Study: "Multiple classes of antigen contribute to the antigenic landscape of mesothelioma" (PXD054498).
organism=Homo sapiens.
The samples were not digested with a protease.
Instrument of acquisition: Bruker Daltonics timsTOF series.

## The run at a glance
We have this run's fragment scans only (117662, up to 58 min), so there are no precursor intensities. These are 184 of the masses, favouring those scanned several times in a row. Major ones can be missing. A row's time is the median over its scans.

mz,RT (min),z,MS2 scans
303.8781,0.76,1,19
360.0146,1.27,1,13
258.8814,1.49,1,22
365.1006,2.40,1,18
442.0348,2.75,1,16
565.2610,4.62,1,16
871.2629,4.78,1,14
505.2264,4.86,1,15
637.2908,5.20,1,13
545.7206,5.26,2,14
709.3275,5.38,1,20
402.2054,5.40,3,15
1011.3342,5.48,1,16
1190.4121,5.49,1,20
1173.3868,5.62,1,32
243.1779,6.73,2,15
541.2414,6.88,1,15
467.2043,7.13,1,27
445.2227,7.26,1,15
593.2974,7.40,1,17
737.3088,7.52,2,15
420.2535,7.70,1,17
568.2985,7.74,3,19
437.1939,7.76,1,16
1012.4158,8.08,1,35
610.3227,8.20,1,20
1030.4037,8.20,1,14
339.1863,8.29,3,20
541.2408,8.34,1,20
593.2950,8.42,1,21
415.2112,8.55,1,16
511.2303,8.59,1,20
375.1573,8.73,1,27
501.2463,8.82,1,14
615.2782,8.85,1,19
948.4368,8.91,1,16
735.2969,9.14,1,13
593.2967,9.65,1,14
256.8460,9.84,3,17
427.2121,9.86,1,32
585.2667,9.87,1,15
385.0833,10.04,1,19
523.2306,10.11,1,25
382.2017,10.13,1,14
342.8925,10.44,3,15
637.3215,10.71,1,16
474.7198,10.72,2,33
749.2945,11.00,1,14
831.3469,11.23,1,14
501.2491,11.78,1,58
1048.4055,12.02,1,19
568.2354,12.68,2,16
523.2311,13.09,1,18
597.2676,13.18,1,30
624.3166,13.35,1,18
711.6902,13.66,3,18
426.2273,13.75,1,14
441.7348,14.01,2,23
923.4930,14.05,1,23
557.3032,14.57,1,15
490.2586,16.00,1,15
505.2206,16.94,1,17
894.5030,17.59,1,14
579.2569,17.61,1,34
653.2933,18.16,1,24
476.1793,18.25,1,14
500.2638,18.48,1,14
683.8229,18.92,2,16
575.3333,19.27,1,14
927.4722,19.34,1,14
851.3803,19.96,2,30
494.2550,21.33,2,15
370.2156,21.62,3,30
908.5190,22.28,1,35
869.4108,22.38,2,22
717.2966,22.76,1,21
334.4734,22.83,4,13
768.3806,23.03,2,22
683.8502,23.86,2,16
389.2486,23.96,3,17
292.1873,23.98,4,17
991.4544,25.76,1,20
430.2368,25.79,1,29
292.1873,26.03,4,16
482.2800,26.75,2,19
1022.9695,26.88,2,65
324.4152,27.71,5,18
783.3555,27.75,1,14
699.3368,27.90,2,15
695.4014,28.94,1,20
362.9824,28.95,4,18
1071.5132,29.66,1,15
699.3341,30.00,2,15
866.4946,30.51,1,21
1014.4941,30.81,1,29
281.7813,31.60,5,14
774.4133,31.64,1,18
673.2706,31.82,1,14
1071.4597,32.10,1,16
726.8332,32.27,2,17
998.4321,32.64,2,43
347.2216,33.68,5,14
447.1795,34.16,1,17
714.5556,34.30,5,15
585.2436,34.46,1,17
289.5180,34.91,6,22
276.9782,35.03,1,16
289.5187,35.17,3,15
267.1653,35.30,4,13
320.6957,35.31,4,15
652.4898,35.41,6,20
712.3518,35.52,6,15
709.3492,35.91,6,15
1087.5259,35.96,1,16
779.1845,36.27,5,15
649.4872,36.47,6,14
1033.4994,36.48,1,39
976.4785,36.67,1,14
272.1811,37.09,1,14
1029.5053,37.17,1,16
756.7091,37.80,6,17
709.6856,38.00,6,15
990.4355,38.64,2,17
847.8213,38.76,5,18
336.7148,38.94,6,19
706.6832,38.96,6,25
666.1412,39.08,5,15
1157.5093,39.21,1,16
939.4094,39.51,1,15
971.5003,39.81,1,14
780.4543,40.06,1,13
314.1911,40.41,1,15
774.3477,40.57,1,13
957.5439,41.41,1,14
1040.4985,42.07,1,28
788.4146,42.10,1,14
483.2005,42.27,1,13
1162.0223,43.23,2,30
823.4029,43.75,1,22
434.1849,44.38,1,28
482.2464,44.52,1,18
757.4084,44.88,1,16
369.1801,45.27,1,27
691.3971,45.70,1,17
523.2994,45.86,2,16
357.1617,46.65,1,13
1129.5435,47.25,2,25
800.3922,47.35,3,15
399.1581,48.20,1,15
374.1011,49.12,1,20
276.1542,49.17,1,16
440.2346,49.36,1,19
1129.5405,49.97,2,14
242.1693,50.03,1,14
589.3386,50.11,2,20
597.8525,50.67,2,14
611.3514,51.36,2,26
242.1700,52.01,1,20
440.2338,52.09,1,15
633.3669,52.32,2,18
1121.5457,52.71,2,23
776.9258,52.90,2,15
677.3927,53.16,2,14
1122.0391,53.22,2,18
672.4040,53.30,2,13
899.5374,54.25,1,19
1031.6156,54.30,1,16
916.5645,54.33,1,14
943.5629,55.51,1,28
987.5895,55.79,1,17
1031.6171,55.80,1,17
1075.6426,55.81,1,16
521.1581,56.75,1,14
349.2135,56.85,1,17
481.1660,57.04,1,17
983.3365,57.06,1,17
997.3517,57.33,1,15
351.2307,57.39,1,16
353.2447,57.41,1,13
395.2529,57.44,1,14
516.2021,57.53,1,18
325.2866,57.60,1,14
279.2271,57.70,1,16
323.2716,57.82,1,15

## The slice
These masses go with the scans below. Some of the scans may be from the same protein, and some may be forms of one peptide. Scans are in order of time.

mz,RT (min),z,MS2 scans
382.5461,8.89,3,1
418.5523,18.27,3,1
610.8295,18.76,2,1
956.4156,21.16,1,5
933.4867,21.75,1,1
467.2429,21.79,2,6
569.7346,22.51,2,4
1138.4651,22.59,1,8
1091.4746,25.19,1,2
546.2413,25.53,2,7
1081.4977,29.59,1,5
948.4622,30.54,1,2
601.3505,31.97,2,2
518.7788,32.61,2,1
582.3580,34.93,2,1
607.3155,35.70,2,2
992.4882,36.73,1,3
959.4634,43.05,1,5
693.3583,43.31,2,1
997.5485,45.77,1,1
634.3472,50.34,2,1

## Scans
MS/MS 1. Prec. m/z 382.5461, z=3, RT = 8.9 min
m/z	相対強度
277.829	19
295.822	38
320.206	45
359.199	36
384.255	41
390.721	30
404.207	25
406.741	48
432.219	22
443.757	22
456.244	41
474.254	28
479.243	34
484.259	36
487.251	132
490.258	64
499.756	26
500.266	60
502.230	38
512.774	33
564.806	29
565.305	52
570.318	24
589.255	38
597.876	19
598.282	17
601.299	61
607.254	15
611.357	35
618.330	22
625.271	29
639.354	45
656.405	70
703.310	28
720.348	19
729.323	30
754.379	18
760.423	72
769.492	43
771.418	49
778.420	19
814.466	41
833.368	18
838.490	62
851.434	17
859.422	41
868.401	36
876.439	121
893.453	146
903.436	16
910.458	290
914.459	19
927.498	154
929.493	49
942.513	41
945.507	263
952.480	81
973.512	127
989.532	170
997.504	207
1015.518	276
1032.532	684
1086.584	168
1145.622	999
Peak annotations: no assignments
Candidate: unassigned

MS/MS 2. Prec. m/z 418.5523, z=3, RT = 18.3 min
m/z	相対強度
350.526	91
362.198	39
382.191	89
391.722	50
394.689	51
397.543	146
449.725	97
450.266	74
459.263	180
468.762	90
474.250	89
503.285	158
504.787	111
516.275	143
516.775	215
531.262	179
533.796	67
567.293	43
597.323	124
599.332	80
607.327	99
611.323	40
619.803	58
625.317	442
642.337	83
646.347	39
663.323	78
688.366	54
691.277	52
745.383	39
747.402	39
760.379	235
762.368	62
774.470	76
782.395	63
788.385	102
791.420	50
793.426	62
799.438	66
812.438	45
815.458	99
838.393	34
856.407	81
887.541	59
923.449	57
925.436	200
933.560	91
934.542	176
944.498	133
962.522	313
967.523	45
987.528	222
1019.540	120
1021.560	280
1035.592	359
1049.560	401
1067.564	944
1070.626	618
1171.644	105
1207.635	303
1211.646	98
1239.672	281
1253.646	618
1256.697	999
Peak annotations: 362.198 is y5(2+); 516.275 is b8-18(2+); 516.775 is b8-17(2+); 531.262 is b4; 567.293 is y4; 815.458 is b6; 838.393 is y6; 934.542 is a7; 944.498 is b7-18; 962.522 is b7; 1021.560 is a8; 1049.560 is b8; 1253.646 is precursor
Candidate: RMKDRKFSW, 0.99

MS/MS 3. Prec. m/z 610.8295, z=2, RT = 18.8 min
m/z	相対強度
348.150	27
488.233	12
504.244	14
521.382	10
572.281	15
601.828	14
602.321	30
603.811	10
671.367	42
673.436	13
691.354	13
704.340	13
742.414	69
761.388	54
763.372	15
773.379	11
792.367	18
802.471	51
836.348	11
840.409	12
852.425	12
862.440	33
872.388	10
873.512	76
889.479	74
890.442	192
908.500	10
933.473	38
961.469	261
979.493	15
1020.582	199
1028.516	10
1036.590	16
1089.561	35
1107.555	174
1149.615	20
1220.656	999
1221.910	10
Peak annotations: 348.150 is b3; 601.828 is precursor-18(2+); 602.321 is precursor-17(2+); 673.436 is y6; 704.340 is b6; 802.471 is y7; 862.440 is a8; 873.512 is y8; 890.442 is b8; 933.473 is a9; 961.469 is b9; 1020.582 is y9; 1089.561 is b10; 1149.615 is y10; 1220.656 is precursor
Candidate: AEFAERSVAKL, 0.99

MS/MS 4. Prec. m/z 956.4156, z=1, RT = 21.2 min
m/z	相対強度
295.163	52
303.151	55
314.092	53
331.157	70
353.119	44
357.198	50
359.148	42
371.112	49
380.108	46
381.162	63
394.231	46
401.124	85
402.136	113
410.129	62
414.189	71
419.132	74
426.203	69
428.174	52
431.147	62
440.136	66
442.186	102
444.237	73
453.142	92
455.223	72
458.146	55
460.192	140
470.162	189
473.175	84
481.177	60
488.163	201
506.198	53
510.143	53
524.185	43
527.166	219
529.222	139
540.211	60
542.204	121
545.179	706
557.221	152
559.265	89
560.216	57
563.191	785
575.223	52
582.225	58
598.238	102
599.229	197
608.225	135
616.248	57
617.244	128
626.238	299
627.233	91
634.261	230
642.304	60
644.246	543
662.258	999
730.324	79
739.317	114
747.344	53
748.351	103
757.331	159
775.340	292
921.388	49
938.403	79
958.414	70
Peak annotations: 295.163 is y2; 331.157 is internal-SSGV; 394.231 is y3; 401.124 is b4-18; 488.163 is b5-18; 545.179 is b6-18; 563.191 is b6; 634.261 is a7; 644.246 is b7-18; 662.258 is b7; 747.344 is a8; 757.331 is b8-18; 775.340 is b8; 938.403 is precursor-18
Candidate: DSESSGVLY, 0.99

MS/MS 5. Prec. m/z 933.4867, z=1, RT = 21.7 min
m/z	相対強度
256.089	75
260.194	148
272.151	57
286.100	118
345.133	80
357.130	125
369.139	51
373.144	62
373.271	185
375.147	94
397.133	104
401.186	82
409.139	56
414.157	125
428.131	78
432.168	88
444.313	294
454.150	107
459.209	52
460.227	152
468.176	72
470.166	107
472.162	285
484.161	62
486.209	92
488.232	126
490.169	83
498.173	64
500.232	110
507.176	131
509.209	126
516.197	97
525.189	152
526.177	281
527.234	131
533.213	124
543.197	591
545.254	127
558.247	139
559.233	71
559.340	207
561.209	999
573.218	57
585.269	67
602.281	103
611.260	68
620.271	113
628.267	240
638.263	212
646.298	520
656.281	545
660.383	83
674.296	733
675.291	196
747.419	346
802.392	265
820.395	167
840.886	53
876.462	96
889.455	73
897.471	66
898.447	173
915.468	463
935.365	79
Peak annotations: 260.194 is y2; 357.130 is b4-18; 373.271 is y3; 375.147 is b4; 444.313 is y4; 472.162 is b5-18; 490.169 is b5; 533.213 is a6; 543.197 is b6-18; 559.340 is y5; 561.209 is b6; 646.298 is a7; 656.281 is b7-18; 660.383 is y6; 674.296 is b7; 675.291 is b7 M+1; 747.419 is y7; 802.392 is b8; 876.462 is y8; 915.468 is precursor-18
Candidate: GESTDALKL, 0.99

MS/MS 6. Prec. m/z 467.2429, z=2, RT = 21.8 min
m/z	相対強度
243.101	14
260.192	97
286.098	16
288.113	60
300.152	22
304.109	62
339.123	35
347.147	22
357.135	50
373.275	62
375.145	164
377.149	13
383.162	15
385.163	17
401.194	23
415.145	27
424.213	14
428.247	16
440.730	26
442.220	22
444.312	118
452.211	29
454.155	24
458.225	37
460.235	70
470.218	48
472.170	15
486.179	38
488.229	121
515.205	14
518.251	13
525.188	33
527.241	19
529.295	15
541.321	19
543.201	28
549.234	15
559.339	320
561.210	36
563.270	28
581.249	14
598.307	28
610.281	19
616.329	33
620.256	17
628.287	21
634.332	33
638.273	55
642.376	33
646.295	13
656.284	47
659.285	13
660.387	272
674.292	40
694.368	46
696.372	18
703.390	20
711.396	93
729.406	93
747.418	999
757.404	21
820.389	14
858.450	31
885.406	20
Same neutral mass as scan 5, in a different charge state and at about the same time. The peaks in common include that scan's b6, b7, y2, y3, y4, y5, y6 and y7.
Peak annotations: 260.192 is y2; 286.098 is internal-STD-18; 288.113 is internal-TDA; 300.152 is internal-DAL; 304.109 is internal-STD; 347.147 is a4; 357.135 is b4-18; 373.275 is y3; 375.145 is b4; 401.194 is internal-TDAL; 428.247 is internal-DALK; 444.312 is y4; 472.170 is b5-18; 541.321 is y5-18; 543.201 is b6-18; 559.339 is y5; 561.210 is b6; 642.376 is y6-18; 646.295 is a7; 656.284 is b7-18; 660.387 is y6; 674.292 is b7; 729.406 is y7-18; 747.418 is y7; 858.450 is y8-18
Candidate: GESTDALKL, 0.99

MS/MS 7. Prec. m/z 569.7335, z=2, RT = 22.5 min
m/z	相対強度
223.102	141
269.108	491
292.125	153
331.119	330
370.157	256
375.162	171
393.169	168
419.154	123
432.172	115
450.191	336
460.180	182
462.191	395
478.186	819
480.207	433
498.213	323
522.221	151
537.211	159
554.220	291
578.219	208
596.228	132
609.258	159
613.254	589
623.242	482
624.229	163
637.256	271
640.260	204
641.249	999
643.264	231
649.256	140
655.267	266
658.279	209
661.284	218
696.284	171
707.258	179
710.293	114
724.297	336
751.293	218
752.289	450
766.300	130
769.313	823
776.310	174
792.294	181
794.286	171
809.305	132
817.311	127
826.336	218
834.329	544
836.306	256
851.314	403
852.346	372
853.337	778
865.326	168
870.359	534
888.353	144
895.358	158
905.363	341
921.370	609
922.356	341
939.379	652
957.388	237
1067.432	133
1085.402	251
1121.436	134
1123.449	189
Peak annotations: 269.108 is y2; 292.125 is internal-YQ; 331.119 is b3; 370.157 is y3; 375.162 is internal-YQT-18; 393.169 is internal-YQT; 450.191 is a4; 460.180 is b4-18; 478.186 is b4; 480.207 is y4-18; 498.213 is y4; 554.220 is internal-DFYQ; 613.254 is a5; 623.242 is b5-18; 624.229 is b5-17; 641.249 is b5; 643.264 is y5-18; 661.284 is y5; 751.293 is b6-18; 752.289 is b6-17; 769.313 is b6; 852.346 is b7-18; 853.337 is b7-17; 870.359 is b7; 905.363 is y7-18; 939.379 is b8-18; 957.388 is b8
Candidate: NTDFYQTSY, 0.99

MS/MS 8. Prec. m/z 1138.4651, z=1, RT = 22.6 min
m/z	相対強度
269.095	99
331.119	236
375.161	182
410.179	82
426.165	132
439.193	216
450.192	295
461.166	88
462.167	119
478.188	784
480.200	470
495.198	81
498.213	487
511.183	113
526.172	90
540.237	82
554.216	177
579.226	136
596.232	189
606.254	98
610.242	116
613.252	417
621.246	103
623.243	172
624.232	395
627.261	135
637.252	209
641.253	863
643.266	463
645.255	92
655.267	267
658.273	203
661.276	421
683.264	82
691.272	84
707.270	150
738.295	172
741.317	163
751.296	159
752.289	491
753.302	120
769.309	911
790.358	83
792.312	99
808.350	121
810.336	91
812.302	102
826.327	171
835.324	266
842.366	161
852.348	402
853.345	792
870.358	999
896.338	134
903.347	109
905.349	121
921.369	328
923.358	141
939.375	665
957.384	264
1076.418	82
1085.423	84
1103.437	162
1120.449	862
Same neutral mass as scan 7, in a different charge state and at about the same time. The peaks in common include scan 7's b3, b4, b5, b6, b7, b8, y4 and y5.
Peak annotations: 331.119 is b3; 426.165 is internal-DFY; 439.193 is internal-FYQ; 450.192 is a4; 461.166 is b4-17; 478.188 is b4; 480.200 is y4-18; 498.213 is y4; 540.237 is internal-FYQT; 554.216 is internal-DFYQ; 613.252 is a5; 623.243 is b5-18; 624.232 is b5-17; 641.253 is b5; 643.266 is y5-18; 661.276 is y5; 741.317 is a6; 751.296 is b6-18; 752.289 is b6-17; 753.302 is b6-17 M+1; 769.309 is b6; 808.350 is y6; 842.366 is a7; 852.348 is b7-18; 853.345 is b7-17; 870.358 is b7; 905.349 is y7-18; 923.358 is y7; 939.375 is b8-18; 957.384 is b8; 1120.449 is precursor-18
Candidate: NTDFYQTSY, 0.99

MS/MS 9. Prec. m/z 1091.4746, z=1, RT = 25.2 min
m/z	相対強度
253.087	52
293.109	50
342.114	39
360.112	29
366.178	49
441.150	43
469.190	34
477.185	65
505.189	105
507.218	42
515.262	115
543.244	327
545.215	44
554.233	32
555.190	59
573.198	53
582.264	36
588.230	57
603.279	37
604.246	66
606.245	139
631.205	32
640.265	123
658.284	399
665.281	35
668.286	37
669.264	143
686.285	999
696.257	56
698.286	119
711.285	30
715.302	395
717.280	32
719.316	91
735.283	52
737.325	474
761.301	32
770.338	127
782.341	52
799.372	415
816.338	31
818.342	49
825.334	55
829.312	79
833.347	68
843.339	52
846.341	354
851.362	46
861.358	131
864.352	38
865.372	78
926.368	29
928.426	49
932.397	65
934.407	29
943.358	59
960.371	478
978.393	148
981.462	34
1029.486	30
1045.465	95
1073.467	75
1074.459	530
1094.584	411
Peak annotations: 253.087 is internal-HD; 293.109 is b2; 366.178 is internal-IHD; 441.150 is internal-HDGM; 515.262 is a4; 543.244 is b4; 640.265 is b5-18; 658.284 is b5; 668.286 is y6-18; 669.264 is y6-17; 686.285 is y6; 715.302 is b6; 782.341 is y7-17; 799.372 is y7; 818.342 is a7; 846.341 is b7; 928.426 is y8; 932.397 is a8; 943.358 is b8-17; 960.371 is b8; 1073.467 is precursor-18; 1074.459 is precursor-17
Candidate: YEIHDGMNL, 0.99

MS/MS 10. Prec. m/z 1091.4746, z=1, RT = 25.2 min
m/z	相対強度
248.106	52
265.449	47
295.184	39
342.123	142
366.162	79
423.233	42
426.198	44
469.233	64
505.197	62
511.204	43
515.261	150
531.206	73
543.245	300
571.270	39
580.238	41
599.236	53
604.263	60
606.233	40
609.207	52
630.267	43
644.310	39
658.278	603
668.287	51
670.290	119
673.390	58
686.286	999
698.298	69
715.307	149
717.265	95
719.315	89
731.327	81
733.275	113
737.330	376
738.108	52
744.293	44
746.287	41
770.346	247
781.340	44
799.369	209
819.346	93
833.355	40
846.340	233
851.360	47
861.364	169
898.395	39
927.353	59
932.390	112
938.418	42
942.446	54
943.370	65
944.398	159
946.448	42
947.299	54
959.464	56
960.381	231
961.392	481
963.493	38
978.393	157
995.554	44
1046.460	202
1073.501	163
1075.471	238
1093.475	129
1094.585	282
Same precursor as scan 9 and at about the same time. Shared peaks include that scan's b4, b5, b6, b7, b8, y6 and y7.
Peak annotations: 515.261 is a4; 543.245 is b4; 658.278 is b5; 686.286 is y6; 715.307 is b6; 799.369 is y7; 846.340 is b7; 932.390 is a8; 960.381 is b8
Candidate: YEIHDGMNL, 0.99

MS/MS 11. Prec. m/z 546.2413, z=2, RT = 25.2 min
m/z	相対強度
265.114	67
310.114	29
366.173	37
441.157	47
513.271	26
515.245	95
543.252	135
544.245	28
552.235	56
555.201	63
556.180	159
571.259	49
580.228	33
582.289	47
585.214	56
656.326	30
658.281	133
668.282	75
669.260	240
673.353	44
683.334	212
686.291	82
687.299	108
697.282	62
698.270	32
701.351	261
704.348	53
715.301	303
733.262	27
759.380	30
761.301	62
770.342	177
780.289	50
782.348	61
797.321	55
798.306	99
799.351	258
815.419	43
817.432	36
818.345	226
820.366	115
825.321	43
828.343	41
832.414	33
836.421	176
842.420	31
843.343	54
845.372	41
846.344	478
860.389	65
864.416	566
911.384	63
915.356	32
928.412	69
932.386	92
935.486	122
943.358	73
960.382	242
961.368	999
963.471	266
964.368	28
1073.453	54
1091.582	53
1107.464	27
Same neutral mass as scan 9, in a different charge state and at about the same time. Recurring here: that scan's b4, b5, b6, b7, b8, y6 and y8.
Peak annotations: 265.114 is a2; 310.114 is internal-HDG; 366.173 is internal-IHD; 441.157 is internal-HDGM; 543.252 is b4; 658.281 is b5; 668.282 is y6-18; 669.260 is y6-17; 686.291 is y6; 687.299 is a6; 697.282 is b6-18; 715.301 is b6; 782.348 is y7-17; 818.345 is a7; 846.344 is b7; 911.384 is y8-17; 928.412 is y8; 932.386 is a8; 943.358 is b8-17; 960.382 is b8
Candidate: YEIHDGMNL, 0.99

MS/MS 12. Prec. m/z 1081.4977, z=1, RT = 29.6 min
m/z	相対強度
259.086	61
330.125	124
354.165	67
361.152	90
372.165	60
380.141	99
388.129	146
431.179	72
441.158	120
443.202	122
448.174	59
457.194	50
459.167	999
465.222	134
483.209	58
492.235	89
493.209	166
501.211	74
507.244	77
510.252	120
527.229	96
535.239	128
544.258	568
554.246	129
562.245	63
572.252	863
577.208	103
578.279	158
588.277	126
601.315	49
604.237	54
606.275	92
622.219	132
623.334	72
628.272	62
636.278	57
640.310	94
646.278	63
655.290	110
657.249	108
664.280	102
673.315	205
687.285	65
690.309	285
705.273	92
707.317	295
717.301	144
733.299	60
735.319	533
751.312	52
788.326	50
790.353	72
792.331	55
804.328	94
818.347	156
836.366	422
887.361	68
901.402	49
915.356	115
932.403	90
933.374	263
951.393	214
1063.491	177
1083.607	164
Peak annotations: 259.086 is internal-EE; 330.125 is b3; 388.129 is internal-EEE; 431.179 is a4; 441.158 is b4-18; 459.167 is b4; 492.235 is y4-18; 501.211 is internal-EEEI; 507.244 is internal-EIYT; 510.252 is y4; 535.239 is internal-EEIY; 544.258 is a5; 554.246 is b5-18; 572.252 is b5; 623.334 is y5; 707.317 is a6; 717.301 is b6-18; 735.319 is b6; 818.347 is b7-18; 836.366 is b7; 932.403 is b8-18; 933.374 is b8-17; 1063.491 is precursor-18
Candidate: AEEEIYTNL, 0.99

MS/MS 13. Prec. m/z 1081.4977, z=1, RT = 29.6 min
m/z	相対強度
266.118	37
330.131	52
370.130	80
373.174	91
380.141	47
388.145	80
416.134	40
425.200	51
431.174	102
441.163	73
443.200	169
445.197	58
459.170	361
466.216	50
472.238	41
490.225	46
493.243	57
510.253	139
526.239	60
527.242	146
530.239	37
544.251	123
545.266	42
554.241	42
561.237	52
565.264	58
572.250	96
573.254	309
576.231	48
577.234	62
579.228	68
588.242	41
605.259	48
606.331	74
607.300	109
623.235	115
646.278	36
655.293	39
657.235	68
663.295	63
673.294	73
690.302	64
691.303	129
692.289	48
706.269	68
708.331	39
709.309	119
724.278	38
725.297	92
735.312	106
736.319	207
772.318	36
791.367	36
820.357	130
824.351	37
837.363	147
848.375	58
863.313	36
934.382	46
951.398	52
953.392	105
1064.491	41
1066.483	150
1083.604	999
The same precursor as scan 12 and at about the same time. Shared peaks include scan 12's b3, b4, b5, b6 and y4.
Peak annotations: 330.131 is b3; 431.174 is a4; 441.163 is b4-18; 459.170 is b4; 510.253 is y4; 544.251 is a5; 554.241 is b5-18; 572.250 is b5; 735.312 is b6; 1064.491 is precursor-17
Candidate: AEEEIYTNL, 0.99

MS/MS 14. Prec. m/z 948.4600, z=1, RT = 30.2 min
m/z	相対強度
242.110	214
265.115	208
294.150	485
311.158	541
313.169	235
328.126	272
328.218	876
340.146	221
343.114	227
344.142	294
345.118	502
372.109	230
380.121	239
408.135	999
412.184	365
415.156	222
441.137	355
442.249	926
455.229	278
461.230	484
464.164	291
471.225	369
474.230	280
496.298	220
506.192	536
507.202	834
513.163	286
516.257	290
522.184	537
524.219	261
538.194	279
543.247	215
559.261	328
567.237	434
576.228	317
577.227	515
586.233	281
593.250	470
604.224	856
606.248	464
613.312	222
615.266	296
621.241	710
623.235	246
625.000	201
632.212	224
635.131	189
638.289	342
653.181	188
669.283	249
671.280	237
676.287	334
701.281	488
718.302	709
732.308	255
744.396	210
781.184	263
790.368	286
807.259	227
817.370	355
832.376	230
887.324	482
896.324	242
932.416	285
Peak annotations: 265.115 is a2; 328.218 is y3; 344.142 is internal-EDV; 408.135 is b3; 442.249 is y4; 507.202 is b4; 593.250 is a5; 604.224 is b5-17; 621.241 is b5; 701.281 is b6-17; 718.302 is b6; 817.370 is b7
Candidate: YEDVNPVL, 0.99

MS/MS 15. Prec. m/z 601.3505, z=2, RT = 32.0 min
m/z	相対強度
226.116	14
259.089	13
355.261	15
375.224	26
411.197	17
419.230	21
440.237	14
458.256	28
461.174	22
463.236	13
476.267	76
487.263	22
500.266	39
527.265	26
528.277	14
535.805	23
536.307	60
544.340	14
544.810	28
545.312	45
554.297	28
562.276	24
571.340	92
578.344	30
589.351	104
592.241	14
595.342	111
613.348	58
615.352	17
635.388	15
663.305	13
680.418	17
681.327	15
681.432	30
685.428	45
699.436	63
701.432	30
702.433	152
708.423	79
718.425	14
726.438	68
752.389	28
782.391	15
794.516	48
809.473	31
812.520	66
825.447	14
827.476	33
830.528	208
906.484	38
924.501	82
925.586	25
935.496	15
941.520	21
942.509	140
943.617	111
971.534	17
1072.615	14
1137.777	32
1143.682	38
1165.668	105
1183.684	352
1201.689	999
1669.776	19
Peak annotations: 259.089 is b2; 375.224 is y3; 458.256 is y4-18; 463.236 is b8-17(2+); 476.267 is y4; 500.266 is b4; 535.805 is b9(2+); 571.340 is y5-18; 589.351 is y5; 595.342 is b5-18; 613.348 is b5; 702.433 is y6; 708.423 is b6-18; 726.438 is b6; 809.473 is b7-18; 812.520 is y7-18; 827.476 is b7; 830.528 is y7; 924.501 is b8-18; 925.586 is y8-18; 942.509 is b8; 943.617 is y8; 1201.689 is precursor
Candidate: EEIKILTDKL, 0.99

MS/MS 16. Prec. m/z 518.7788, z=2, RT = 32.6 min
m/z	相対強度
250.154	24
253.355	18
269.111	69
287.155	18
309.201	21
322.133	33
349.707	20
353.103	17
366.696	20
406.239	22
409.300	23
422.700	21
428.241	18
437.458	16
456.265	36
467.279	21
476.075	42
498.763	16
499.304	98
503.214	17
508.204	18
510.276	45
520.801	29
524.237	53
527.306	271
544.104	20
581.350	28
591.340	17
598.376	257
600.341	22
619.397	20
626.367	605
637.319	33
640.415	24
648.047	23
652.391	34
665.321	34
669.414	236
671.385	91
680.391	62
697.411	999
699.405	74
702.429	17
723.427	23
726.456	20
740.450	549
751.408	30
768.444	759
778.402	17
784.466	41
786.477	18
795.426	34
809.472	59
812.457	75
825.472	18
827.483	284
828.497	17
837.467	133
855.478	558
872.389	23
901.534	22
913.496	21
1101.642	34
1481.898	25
Peak annotations: 269.111 is y2; 322.133 is y3-18; 428.241 is b8(2+); 456.265 is b3; 499.304 is a4; 527.306 is b4; 598.376 is a5; 626.367 is b5; 669.414 is a6; 680.391 is b6-17; 697.411 is b6; 740.450 is a7; 751.408 is b7-17; 768.444 is b7; 827.483 is a8; 828.497 is a8 M+1; 837.467 is b8-18; 855.478 is b8
Candidate: RLWAVAASY, 0.99

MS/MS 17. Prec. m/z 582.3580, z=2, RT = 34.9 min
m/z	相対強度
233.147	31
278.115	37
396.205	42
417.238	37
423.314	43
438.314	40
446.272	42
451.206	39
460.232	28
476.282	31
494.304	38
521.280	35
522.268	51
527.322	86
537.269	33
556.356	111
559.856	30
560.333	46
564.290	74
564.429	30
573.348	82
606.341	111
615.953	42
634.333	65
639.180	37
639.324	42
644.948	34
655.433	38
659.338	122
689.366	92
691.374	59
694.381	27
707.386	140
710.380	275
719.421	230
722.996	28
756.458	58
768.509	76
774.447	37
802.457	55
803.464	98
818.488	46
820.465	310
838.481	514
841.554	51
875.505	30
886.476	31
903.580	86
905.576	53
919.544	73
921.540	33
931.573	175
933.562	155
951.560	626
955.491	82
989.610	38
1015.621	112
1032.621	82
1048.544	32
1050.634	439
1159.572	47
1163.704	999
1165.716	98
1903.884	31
Peak annotations: 233.147 is y2; 396.205 is y3; 476.282 is y7(2+); 556.356 is internal-LKKW; 564.290 is y4-18; 564.429 is b5-18; 573.348 is precursor-18(2+); 606.341 is internal-KKWY; 710.380 is y5; 768.509 is b6; 820.465 is y6-18; 838.481 is y6; 903.580 is a7; 931.573 is b7; 933.562 is y7-18; 951.560 is y7; 1032.621 is b8; 1050.634 is y8; 1163.704 is precursor
Candidate: IVLKKWYTI, 0.98

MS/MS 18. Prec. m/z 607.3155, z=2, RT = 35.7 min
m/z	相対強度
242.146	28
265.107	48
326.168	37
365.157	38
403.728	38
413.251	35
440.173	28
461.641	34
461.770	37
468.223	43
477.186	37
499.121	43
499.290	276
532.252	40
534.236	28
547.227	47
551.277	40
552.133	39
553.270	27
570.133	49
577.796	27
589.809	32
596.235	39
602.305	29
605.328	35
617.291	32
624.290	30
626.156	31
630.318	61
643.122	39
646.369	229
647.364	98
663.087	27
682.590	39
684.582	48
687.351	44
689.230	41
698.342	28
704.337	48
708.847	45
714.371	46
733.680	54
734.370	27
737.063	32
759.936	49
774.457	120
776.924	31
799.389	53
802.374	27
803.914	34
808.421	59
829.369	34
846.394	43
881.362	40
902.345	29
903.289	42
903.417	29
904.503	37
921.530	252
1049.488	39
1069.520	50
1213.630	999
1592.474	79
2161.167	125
Peak annotations: 265.107 is a2; 440.173 is b3; 499.290 is y4; 646.369 is y5; 647.364 is y5 M+1; 698.342 is b5-17; 774.457 is y6; 904.503 is y7-17; 921.530 is y7; 1213.630 is precursor
Candidate: YEFKFPNRL, 0.99

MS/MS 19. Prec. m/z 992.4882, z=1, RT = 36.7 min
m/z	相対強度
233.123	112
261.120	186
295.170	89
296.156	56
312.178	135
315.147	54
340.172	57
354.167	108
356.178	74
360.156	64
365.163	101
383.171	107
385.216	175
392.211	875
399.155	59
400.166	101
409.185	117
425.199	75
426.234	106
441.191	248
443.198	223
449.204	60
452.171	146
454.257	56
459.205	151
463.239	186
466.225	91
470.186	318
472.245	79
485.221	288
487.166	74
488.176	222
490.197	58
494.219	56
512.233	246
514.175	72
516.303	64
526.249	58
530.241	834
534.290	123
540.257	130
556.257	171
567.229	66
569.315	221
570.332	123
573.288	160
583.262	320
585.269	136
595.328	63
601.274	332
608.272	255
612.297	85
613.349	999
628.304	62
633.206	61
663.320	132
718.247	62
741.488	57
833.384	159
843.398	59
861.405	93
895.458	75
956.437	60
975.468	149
Peak annotations: 295.170 is y2; 392.211 is y3; 441.191 is b4-18; 459.205 is b4; 463.239 is y4; 512.233 is b5-18; 530.241 is b5; 534.290 is y5; 573.288 is a6; 583.262 is b6-18; 601.274 is b6; 663.320 is y6; 843.398 is b8-18; 861.405 is b8; 975.468 is precursor-17
Candidate: SELEAAPYL, 0.99

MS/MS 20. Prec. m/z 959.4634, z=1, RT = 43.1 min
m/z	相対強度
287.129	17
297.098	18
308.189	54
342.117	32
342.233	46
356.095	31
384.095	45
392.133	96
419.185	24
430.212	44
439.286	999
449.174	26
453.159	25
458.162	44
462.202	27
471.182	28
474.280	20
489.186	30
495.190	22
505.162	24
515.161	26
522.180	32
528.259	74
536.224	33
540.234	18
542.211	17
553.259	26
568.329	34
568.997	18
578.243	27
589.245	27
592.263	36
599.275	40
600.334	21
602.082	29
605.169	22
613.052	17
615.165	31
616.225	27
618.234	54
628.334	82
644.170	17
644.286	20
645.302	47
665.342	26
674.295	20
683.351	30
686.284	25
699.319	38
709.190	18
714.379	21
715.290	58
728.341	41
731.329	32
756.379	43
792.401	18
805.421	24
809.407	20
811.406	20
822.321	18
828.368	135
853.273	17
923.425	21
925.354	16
Peak annotations: 308.189 is internal-PPL; 342.233 is y3; 392.133 is b3; 439.286 is y4; 568.329 is y5; 618.234 is b5; 665.342 is y6-18; 683.351 is y6; 715.290 is b6; 828.368 is b7
Candidate: FEDEPPLL, 0.95

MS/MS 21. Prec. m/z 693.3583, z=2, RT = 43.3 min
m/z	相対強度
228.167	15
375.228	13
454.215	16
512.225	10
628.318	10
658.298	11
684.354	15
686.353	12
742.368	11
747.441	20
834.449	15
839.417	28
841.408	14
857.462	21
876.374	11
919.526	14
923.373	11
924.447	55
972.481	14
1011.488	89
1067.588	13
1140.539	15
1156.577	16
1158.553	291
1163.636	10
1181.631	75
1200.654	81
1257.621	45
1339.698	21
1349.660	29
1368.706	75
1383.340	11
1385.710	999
Peak annotations: 228.167 is b2; 375.228 is b3; 454.215 is y7-17(2+); 684.354 is precursor-18(2+); 834.449 is b7; 924.447 is y7; 1011.488 is y8; 1140.539 is y9-18; 1158.553 is y9; 1163.636 is b10-18; 1181.631 is b10; 1257.621 is y10; 1385.710 is precursor
Candidate: KVFSSERLFSW, 0.99

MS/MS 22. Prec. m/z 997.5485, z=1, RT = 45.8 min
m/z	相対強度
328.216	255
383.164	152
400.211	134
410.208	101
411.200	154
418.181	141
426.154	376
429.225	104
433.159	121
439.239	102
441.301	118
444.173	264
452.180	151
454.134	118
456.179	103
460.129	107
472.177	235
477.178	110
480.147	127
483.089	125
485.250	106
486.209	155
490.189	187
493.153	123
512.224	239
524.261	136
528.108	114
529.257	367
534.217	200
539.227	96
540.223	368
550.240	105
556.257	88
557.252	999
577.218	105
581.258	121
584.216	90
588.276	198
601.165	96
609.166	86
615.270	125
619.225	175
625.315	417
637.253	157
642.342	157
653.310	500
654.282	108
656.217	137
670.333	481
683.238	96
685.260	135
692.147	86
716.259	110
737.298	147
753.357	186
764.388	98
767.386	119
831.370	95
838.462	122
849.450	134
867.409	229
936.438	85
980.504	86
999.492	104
Peak annotations: 328.216 is y3; 441.301 is y4; 444.173 is internal-EENA; 486.209 is b4; 529.257 is a5; 539.227 is b5-18; 540.223 is b5-17; 557.252 is b5; 642.342 is a6; 653.310 is b6-17; 670.333 is b6; 767.386 is b7; 980.504 is precursor-17
Candidate: LEENALPVL, 0.99

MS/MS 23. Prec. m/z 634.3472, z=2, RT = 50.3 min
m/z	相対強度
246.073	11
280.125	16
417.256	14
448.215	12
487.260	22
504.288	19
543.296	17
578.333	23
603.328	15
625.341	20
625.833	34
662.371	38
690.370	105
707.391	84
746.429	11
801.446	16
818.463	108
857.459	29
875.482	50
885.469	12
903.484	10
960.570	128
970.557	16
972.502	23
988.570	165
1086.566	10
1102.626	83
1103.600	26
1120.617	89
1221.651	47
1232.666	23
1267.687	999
Peak annotations: 280.125 is y2; 417.256 is b3; 487.260 is b4-17; 504.288 is b4; 543.296 is b9-17(2+); 578.333 is y5; 625.341 is precursor-18(2+); 625.833 is precursor-17(2+); 662.371 is a5; 690.370 is b5; 801.446 is b6-17; 818.463 is b6; 857.459 is b7-18; 875.482 is b7; 960.570 is a8; 970.557 is b8-18; 988.570 is b8; 1102.626 is b9; 1267.687 is precursor
Candidate: RLFSWKGINF, 0.99

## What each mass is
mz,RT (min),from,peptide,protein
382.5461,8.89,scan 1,unlabelled,-
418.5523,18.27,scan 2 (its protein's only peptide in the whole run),RMKDRKFSW,USP20 (rests on one peptide)
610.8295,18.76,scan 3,AEFAERSVAKL,TPM3 (or a close relative)
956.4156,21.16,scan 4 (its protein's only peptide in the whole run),DSESSGVLY,CRLF3 (rests on one peptide)
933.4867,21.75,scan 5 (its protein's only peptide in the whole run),GESTDALKL,CASP4 (rests on one peptide)
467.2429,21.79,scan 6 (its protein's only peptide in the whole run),GESTDALKL,CASP4 (rests on one peptide)
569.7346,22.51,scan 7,NTDFYQTSY,YIPF5
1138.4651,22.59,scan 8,NTDFYQTSY,YIPF5
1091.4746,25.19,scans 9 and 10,YEIHDGMNL,UBL5
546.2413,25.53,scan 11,YEIHDGMNL,UBL5
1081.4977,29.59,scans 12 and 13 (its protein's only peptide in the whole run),AEEEIYTNL,EXOC6B (rests on one peptide)
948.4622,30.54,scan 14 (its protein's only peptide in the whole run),YEDVNPVL,MINPP1 (rests on one peptide)
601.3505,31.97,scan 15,EEIKILTDKL,TPM3
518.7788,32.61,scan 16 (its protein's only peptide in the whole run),RLWAVAASY,RPAP1 (rests on one peptide)
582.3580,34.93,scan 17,IVLKKWYTI,UBL5
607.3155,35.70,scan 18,YEFKFPNRL,LGALS1
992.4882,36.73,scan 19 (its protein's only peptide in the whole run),SELEAAPYL,GTF3C2 (rests on one peptide)
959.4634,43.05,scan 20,FEDEPPLL,YIPF5
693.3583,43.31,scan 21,KVFSSERLFSW,MPPE1
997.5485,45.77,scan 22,LEENALPVL,ZKSCAN5
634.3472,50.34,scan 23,RLFSWKGINF,MPPE1

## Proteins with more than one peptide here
- Scans 3 and 15: 2 peptides of Tropomyosin alpha-3 chain (TPM3, P06753). These scans cover residues 224-233 and 240-250 of its 285 residues. 1 of the peptides could also come from a close relative.
- Scans 7, 8 and 20: 2 peptides of Protein YIPF5 (YIPF5, Q969M3). These scans cover residues 8-16 and 86-93 of its 257 residues.
- Scans 9, 10, 11 and 17: 2 peptides of Ubiquitin-like protein 5 (UBL5, Q9BZL1). These scans cover residues 42-50 and 60-68 of its 73 residues.
- Scans 21 and 23: 2 peptides of Metallophosphoesterase 1 (MPPE1, Q53F39). These scans cover residues 176-191 of its 396 residues.